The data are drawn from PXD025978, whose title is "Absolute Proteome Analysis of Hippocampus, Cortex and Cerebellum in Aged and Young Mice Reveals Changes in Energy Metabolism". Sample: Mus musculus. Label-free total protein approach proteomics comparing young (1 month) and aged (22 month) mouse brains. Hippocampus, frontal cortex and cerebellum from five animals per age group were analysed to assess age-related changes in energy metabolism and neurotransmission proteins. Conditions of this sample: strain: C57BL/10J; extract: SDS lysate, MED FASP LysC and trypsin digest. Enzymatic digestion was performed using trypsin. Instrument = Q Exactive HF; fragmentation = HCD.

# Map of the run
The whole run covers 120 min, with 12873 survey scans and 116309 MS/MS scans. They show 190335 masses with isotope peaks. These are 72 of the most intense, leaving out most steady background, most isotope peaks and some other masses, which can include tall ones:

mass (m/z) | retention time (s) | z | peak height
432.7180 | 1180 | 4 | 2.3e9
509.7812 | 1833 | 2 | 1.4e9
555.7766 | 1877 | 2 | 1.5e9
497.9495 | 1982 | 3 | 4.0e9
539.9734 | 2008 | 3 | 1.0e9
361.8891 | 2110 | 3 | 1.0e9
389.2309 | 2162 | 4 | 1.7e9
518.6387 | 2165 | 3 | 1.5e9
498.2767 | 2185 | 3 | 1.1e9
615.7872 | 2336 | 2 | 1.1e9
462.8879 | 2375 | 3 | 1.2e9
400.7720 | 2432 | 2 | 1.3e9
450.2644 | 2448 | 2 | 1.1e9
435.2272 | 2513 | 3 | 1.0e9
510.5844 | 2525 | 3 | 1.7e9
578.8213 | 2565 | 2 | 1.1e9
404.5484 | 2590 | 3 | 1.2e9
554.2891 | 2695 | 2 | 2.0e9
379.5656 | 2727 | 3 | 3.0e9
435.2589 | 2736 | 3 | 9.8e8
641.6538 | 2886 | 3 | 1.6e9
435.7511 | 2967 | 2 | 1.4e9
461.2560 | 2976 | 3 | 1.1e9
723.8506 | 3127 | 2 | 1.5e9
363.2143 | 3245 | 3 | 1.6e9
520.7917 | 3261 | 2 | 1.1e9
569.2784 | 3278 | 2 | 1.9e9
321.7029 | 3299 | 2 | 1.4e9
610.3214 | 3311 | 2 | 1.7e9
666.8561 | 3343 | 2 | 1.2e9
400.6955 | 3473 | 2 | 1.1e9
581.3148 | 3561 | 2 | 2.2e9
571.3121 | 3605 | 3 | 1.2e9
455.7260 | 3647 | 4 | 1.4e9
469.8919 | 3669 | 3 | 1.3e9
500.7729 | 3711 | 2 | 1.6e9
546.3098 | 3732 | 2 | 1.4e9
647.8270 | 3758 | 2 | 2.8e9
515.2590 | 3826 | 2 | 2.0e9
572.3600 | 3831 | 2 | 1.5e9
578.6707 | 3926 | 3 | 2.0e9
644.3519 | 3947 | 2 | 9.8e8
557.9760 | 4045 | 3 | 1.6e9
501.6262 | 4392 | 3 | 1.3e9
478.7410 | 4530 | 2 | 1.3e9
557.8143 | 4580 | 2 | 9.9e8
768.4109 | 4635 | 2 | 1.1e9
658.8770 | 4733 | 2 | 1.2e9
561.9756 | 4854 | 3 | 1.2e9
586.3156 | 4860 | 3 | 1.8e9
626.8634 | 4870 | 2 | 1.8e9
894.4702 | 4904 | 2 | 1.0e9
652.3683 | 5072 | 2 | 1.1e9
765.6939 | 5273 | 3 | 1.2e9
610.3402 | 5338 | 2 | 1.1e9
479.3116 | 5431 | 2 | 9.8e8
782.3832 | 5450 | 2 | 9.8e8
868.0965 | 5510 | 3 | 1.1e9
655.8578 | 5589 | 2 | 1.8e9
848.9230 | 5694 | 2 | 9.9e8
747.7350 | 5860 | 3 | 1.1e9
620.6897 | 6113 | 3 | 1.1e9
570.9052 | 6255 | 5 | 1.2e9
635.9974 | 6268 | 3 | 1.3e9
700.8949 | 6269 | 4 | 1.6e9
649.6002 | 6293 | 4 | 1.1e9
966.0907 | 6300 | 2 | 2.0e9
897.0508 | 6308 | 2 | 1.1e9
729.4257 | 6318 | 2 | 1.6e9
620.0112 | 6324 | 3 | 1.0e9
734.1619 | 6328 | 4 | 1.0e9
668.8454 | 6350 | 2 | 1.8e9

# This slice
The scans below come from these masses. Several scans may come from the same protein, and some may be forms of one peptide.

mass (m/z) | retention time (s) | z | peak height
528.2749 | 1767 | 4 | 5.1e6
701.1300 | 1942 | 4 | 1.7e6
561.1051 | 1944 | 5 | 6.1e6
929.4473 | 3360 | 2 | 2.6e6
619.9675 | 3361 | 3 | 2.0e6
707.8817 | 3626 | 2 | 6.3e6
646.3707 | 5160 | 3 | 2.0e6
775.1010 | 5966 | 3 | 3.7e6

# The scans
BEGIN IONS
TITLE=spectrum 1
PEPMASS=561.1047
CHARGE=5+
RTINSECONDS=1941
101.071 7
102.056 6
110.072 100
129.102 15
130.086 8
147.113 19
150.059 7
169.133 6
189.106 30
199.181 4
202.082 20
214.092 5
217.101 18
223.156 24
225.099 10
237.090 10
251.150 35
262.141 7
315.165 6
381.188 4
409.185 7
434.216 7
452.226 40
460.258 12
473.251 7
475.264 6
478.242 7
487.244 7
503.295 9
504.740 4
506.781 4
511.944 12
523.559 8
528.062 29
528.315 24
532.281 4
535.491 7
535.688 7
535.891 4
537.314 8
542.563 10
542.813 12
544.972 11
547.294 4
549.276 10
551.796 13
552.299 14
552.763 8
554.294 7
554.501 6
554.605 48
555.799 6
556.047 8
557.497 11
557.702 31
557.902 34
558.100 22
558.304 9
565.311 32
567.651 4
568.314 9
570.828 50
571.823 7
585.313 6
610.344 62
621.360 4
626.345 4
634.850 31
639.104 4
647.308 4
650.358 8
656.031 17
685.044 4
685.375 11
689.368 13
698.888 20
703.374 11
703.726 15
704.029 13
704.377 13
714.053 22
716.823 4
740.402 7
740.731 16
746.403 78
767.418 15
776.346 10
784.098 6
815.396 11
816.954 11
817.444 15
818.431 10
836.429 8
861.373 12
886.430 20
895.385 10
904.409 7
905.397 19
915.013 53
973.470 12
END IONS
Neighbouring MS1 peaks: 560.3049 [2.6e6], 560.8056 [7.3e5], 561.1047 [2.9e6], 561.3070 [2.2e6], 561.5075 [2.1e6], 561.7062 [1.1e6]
Labelled peaks:
147.113,y1
570.828,y10 2+
698.888,y12 2+
767.418,y13 2+
816.954,y14 2+
544.972,y14 3+
915.013,y16 2+
610.344,y16 3+
656.031,y17 3+
685.044,y18 3+
714.053,y19 3+
746.403,y20 3+
784.098,y21 3+
251.150,b2
452.226,b4
565.311,b5
836.429,b8
487.244,b9 2+
585.313,b11 2+
703.374,b13 2+
129.102,y1-H2O
130.086,y1-NH3
626.345,y11-NH3 2+
434.216,b4-H2O
547.294,b5-H2O
478.242,b9-H2O 2+
223.156,a2
537.314,a5
557.497,prec-H2O 5+
557.702,prec-NH3 5+
202.082,internal SN
225.099,internal SH
315.165,internal LSN
409.185,internal PSSH
101.071,immonium Q
102.056,immonium E
110.072,immonium H
557.902,prec-NH3 5+ M+1
558.100,prec-NH3 5+ M+2
558.304,prec-NH3 5+ M+3
What it could be:
1. HLSNLPSSHPVVHQQPARSEVPRTK (99%)
From: APC membrane recruitment protein 2 (Amer2, Q8CCJ4)

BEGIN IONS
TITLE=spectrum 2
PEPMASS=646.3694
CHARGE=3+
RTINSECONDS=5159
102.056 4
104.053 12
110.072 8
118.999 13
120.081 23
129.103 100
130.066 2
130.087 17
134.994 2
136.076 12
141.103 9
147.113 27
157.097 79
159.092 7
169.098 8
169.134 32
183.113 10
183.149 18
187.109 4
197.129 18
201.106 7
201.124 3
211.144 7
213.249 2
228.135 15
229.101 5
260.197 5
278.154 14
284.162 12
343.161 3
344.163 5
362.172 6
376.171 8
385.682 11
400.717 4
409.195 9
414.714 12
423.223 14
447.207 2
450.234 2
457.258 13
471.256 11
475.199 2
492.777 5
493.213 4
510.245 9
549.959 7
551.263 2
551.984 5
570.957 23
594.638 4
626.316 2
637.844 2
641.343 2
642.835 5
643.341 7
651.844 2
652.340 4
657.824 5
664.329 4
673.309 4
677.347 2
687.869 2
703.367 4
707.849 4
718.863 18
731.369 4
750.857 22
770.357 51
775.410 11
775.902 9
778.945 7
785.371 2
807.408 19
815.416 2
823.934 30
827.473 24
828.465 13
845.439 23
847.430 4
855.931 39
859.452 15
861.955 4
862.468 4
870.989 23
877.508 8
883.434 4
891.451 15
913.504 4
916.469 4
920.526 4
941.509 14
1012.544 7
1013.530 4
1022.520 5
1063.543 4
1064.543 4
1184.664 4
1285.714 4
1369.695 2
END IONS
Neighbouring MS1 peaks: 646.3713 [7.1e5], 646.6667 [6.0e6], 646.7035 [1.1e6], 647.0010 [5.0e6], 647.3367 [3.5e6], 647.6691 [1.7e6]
Labelled peaks:
147.113,y1
260.197,y2
778.945,y15 2+
827.473,y16 2+
551.984,y16 3+
870.989,y17 2+
920.526,y18 2+
197.129,b2
284.162,b3
129.103,y1-H2O
130.087,y1-NH3
862.468,y17-NH3 2+
169.134,a2
What it could be:
1. PVSPGTITCPLRTPGSLLK (90%)
From: APC membrane recruitment protein 2 (Amer2, Q8CCJ4)

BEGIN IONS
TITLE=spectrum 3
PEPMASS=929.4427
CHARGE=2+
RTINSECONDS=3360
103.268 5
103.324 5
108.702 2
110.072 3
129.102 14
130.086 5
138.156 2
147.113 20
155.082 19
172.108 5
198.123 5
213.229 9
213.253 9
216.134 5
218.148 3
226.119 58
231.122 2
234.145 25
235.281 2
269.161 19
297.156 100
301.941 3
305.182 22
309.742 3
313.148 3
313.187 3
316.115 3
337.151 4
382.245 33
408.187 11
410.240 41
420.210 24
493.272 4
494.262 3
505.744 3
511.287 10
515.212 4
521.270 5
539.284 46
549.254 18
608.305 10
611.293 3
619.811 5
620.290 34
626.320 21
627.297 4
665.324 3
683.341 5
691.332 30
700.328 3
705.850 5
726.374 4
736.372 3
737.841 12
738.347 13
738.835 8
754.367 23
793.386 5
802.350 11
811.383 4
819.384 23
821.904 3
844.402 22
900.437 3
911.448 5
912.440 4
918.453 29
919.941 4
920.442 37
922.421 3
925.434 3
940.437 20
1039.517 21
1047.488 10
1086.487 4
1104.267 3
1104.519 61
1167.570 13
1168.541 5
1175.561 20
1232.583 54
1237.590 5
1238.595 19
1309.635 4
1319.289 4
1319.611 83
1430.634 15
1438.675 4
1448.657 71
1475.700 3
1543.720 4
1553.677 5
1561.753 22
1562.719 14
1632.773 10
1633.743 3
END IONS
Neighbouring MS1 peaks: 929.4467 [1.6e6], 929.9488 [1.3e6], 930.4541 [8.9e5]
Labelled peaks:
147.113,y1
234.145,y2
305.182,y3
420.210,y4
549.254,y5
620.290,y6
691.332,y7
819.384,y8
918.453,y9
1047.488,y10
1104.519,y11
1175.561,y12
1232.583,y13
1319.611,y14
1448.657,y15
1561.753,y16
1632.773,y17
155.082,b2
226.119,b3
297.156,b4
410.240,b5
539.284,b6
626.320,b7
683.341,b8
754.367,b9
811.383,b10
940.437,b11
1039.517,b12
1167.570,b13
1238.595,b14
1309.635,b15
1438.675,b16
1553.677,b17
129.102,y1-H2O
130.086,y1-NH3
216.134,y2-H2O
802.350,y8-NH3
900.437,y9-H2O
1086.487,y11-H2O
1430.634,y15-H2O
1543.720,y16-H2O
521.270,b6-H2O
608.305,b7-H2O
665.324,b8-H2O
736.372,b9-H2O
793.386,b10-H2O
922.421,b11-H2O
198.123,a3
269.161,a4
382.245,a5
511.287,a6
726.374,a9
912.440,a11
920.442,prec-H2O 2+
313.187,internal GAAL
316.115,internal AED
What it could be:
1. PGAALESGAGEVQAAEDASK (99%)
From: APC membrane recruitment protein 2 (Amer2, Q8CCJ4)

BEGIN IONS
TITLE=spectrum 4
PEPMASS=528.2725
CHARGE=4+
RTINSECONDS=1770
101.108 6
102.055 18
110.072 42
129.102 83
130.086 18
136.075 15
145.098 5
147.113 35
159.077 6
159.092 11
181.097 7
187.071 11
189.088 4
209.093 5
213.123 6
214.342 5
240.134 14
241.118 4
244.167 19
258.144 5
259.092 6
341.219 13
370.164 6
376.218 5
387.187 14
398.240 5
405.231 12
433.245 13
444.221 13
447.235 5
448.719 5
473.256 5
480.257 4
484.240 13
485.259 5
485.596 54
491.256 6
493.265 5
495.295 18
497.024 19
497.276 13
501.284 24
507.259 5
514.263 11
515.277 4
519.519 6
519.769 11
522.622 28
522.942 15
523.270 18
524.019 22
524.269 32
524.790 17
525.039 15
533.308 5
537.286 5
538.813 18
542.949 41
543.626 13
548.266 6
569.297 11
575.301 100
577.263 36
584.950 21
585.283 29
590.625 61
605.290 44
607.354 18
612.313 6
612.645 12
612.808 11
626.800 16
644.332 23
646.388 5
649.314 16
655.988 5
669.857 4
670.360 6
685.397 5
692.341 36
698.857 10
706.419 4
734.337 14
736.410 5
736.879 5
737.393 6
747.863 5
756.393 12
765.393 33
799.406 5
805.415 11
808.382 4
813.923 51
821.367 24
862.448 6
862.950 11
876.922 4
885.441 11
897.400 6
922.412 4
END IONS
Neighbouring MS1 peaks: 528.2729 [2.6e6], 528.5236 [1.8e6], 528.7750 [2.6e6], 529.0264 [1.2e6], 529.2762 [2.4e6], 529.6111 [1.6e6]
Labelled peaks:
147.113,y1
244.167,y2
341.219,y3
398.240,y4
495.295,y5
538.813,y11 2+
607.354,y12 2+
405.231,y12 3+
736.879,y15 2+
765.393,y16 2+
813.923,y17 2+
542.949,y17 3+
862.448,y18 2+
575.301,y18 3+
258.144,b2
387.187,b3
484.240,b4
897.400,b9
885.441,b18 2+
590.625,b18 3+
129.102,y1-H2O
130.086,y1-NH3
756.393,y16-H2O 2+
805.415,y17-NH3 2+
240.134,b2-H2O
241.118,b2-NH3
370.164,b3-NH3
876.922,b18-NH3 2+
101.108,a1
524.019,prec-NH3 4+
259.092,internal EE
102.055,immonium E
110.072,immonium H
524.269,prec-NH3 4+ M+1
862.950,y18 2+ M+1
What it could be:
1. KEEPPGGSDHSGARPIPGPPK (99%)
From: APC membrane recruitment protein 2 (Amer2, Q8CCJ4)

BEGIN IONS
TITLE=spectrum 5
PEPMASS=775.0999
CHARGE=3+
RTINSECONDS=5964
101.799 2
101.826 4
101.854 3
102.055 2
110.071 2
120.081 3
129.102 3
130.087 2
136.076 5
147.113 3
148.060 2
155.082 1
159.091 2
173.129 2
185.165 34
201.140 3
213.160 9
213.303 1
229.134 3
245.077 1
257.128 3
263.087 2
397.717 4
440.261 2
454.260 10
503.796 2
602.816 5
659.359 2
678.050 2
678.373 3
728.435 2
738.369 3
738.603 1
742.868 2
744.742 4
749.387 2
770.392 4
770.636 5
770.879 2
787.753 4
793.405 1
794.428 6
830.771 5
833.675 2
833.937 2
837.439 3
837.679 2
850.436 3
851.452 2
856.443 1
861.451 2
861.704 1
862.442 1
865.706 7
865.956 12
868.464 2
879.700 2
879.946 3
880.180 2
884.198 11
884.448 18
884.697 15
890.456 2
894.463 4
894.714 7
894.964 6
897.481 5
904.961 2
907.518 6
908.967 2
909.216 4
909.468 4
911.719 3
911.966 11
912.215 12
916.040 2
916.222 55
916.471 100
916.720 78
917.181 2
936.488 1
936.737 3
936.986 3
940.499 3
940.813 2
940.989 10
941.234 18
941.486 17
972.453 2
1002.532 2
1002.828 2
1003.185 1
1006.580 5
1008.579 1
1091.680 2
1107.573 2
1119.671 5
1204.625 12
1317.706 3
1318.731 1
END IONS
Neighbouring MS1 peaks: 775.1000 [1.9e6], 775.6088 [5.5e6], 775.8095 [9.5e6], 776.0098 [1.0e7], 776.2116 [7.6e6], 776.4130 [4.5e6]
Labelled peaks:
147.113,y1
749.387,y7
850.436,y8
1107.573,y11
1204.625,y12
602.816,y12 2+
1317.706,y13
659.359,y13 2+
794.428,b9
397.717,b9 2+
907.518,b10
454.260,b10 2+
1006.580,b11
503.796,b11 2+
1119.671,b12
129.102,y1-H2O
130.087,y1-NH3
102.055,immonium E
What it could be:
1. AVRAAGPGNLVLPGSLTASLECVK (90%)
From: APC membrane recruitment protein 2 (Amer2, Q8CCJ4)

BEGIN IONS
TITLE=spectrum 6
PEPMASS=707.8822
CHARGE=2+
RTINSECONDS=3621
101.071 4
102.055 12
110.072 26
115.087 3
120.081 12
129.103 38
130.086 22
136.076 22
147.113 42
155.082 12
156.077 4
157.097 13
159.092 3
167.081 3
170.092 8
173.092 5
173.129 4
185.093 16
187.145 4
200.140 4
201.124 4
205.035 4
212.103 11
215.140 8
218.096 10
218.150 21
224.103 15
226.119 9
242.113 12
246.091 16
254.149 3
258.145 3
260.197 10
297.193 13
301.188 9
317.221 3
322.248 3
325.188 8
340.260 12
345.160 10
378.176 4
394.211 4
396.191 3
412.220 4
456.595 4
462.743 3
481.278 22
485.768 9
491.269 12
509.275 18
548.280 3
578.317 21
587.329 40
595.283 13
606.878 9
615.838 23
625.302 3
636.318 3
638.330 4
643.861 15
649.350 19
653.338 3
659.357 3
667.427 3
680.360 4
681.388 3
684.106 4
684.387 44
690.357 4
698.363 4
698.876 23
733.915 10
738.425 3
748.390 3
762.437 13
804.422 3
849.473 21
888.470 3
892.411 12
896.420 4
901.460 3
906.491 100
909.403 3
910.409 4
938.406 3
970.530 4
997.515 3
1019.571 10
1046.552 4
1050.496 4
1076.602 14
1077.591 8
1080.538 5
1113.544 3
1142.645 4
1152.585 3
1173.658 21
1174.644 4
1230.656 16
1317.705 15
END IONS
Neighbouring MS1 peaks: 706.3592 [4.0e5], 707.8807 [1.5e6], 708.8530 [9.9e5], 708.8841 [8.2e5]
Labelled peaks:
147.113,y1
218.150,y2
317.221,y3
578.317,y6
649.350,y7
762.437,y8
849.473,y9
906.491,y10
1019.571,y11
1076.602,y12
1173.658,y13
587.329,y13 2+
1230.656,y14
615.838,y14 2+
1317.705,y15
659.357,y15 2+
185.093,b2
242.113,b3
396.191,b5
509.275,b6
653.338,b8
129.103,y1-H2O
130.086,y1-NH3
200.140,y2-H2O
201.124,y2-NH3
888.470,y10-H2O
167.081,b2-H2O
224.103,b3-H2O
378.176,b5-H2O
491.269,b6-H2O
548.280,b7-H2O
748.390,b9-H2O
1080.538,b13-H2O
157.097,a2
481.278,a6
698.876,prec-H2O 2+
155.082,internal GP
212.103,internal GPG
258.145,internal LGS
325.188,internal GPGL
412.220,internal PGLGS
What it could be:
1. PSGPGLGSLASSSVAK (99%)
From: APC membrane recruitment protein 2 (Amer2, Q8CCJ4)

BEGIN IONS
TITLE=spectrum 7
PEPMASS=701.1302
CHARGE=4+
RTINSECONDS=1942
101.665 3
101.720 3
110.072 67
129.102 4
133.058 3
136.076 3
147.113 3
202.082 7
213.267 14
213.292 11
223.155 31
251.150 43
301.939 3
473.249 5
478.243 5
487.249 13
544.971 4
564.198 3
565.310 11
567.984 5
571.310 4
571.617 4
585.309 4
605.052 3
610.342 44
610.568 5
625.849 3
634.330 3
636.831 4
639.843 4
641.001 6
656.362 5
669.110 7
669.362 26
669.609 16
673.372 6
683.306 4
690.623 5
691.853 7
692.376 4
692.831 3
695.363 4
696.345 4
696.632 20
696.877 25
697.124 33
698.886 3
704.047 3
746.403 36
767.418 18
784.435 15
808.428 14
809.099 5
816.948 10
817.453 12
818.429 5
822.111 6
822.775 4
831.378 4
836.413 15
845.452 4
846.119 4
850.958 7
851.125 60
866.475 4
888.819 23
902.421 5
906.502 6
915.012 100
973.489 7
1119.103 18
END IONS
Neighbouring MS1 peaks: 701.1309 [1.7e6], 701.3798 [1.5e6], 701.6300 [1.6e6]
Same neutral mass as scan 1, at another charge and at about the same time. Recurring here: that scan's y1, y12 2+, y13 2+, y14 2+, y14 3+, y16 2+, y16 3+ and y20 3+.
Labelled peaks:
147.113,y1
698.886,y12 2+
767.418,y13 2+
816.948,y14 2+
544.971,y14 3+
915.012,y16 2+
610.342,y16 3+
1119.103,y20 2+
746.403,y20 3+
822.111,y22 3+
851.125,y23 3+
888.819,y24 3+
251.150,b2
565.310,b5
973.489,b9
487.249,b9 2+
585.309,b11 2+
129.102,y1-H2O
625.849,y11-H2O 2+
906.502,y16-NH3 2+
478.243,b9-H2O 2+
223.155,a2
696.632,prec-H2O 4+
696.877,prec-NH3 4+
202.082,internal SN
110.072,immonium H
697.124,prec-NH3 4+ M+1
817.453,y14 2+ M+1
What it could be:
1. HLSNLPSSHPVVHQQPARSEVPRTK (90%)
From: APC membrane recruitment protein 2 (Amer2, Q8CCJ4)

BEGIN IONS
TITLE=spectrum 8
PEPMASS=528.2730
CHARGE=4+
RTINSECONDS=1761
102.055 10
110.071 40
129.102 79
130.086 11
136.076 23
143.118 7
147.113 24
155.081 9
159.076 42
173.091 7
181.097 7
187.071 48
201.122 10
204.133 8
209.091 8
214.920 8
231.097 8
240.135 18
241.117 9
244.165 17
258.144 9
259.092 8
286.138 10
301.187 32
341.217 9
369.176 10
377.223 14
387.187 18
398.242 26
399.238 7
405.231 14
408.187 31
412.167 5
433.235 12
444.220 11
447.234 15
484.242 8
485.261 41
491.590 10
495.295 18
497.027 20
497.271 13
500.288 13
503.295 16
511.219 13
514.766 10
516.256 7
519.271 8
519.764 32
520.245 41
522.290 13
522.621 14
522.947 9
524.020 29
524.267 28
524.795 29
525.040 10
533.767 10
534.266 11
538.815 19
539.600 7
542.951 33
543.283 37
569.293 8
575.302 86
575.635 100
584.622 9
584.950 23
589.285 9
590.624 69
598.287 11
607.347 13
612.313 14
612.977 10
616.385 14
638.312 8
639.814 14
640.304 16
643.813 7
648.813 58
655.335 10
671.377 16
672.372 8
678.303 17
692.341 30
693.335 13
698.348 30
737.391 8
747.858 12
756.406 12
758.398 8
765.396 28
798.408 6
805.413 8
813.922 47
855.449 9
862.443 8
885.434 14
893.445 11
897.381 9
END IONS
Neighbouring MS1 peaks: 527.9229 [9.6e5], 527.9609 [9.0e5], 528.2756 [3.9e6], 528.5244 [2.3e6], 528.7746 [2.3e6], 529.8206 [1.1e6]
Same precursor as scan 4 and at about the same time. Recurring here: that scan's y11 2+, y12 2+, y12 3+, y16 2+, y17 2+, y17 3+, y18 2+ and y18 3+.
Labelled peaks:
147.113,y1
244.165,y2
341.217,y3
398.242,y4
495.295,y5
538.815,y11 2+
607.347,y12 2+
405.231,y12 3+
491.590,y15 3+
765.396,y16 2+
813.922,y17 2+
542.951,y17 3+
862.443,y18 2+
575.302,y18 3+
258.144,b2
387.187,b3
484.242,b4
638.312,b6
897.381,b9
885.434,b18 2+
590.624,b18 3+
655.335,b20 3+
129.102,y1-H2O
130.086,y1-NH3
805.413,y17-NH3 2+
240.135,b2-H2O
241.117,b2-NH3
369.176,b3-H2O
678.303,b7-NH3
524.020,prec-NH3 4+
511.219,internal PPGGSD
102.055,immonium E
110.071,immonium H
524.267,prec-NH3 4+ M+1
543.283,y17 3+ M+1
575.635,y18 3+ M+1
What it could be:
1. KEEPPGGSDHSGARPIPGPPK (99%)
From: APC membrane recruitment protein 2 (Amer2, Q8CCJ4)

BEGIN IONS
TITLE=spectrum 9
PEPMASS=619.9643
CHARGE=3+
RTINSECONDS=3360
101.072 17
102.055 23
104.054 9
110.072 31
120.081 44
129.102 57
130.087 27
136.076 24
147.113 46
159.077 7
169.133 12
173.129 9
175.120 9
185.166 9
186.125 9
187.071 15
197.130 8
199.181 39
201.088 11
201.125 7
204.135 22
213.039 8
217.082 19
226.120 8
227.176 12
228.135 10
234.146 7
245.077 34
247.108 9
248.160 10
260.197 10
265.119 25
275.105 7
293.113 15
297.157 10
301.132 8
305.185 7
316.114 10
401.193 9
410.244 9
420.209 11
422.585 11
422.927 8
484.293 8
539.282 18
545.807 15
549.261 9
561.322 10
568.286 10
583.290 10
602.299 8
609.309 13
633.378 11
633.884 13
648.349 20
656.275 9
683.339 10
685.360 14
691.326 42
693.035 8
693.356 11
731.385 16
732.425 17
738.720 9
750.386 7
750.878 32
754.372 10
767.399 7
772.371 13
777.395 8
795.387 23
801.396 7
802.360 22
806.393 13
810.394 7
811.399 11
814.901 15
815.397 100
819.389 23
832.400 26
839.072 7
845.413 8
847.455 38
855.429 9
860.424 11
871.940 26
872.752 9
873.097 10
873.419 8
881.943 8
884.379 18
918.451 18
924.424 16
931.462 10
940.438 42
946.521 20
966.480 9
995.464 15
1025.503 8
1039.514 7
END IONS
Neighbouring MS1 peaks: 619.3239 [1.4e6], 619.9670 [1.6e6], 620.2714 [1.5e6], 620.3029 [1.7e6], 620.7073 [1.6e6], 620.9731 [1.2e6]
Same neutral mass as scan 3, in a different charge state and at about the same time. Recurring here: scan 3's y1, y2, y3, y4, y5, y7, y8 and y9.
Labelled peaks:
147.113,y1
234.146,y2
305.185,y3
420.209,y4
549.261,y5
691.326,y7
819.389,y8
918.451,y9
226.120,b3
297.157,b4
410.244,b5
539.282,b6
683.339,b8
754.372,b9
811.399,b10
940.438,b11
1039.514,b12
129.102,y1-H2O
130.087,y1-NH3
802.360,y8-NH3
401.193,y8-H2O 2+
772.371,y16-H2O 2+
316.114,internal AED
101.072,immonium Q
102.055,immonium E
What it could be:
1. PGAALESGAGEVQAAEDASK (99%)
From: APC membrane recruitment protein 2 (Amer2, Q8CCJ4)

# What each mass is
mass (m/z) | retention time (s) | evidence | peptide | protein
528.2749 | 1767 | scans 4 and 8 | KEEPPGGSDHSGARPIPGPPK | Amer2
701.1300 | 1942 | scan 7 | HLSNLPSSHPVVHQQPARSEVPRTK | Amer2
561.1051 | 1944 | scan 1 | HLSNLPSSHPVVHQQPARSEVPRTK | Amer2
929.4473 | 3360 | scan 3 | PGAALESGAGEVQAAEDASK | Amer2
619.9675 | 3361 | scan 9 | PGAALESGAGEVQAAEDASK | Amer2
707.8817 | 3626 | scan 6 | PSGPGLGSLASSSVAK | Amer2
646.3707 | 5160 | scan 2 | PVSPGTITCPLRTPGSLLK | Amer2
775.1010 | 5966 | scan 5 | AVRAAGPGNLVLPGSLTASLECVK | Amer2

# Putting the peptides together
- Scans 1, 2, 3, 4, 5, 6, 7, 8 and 9: 6 peptides of APC membrane recruitment protein 2 (Amer2, Q8CCJ4). These scans cover residues 115-151, 209-232, 303-322, 587-605 and 615-639 of its 672 residues.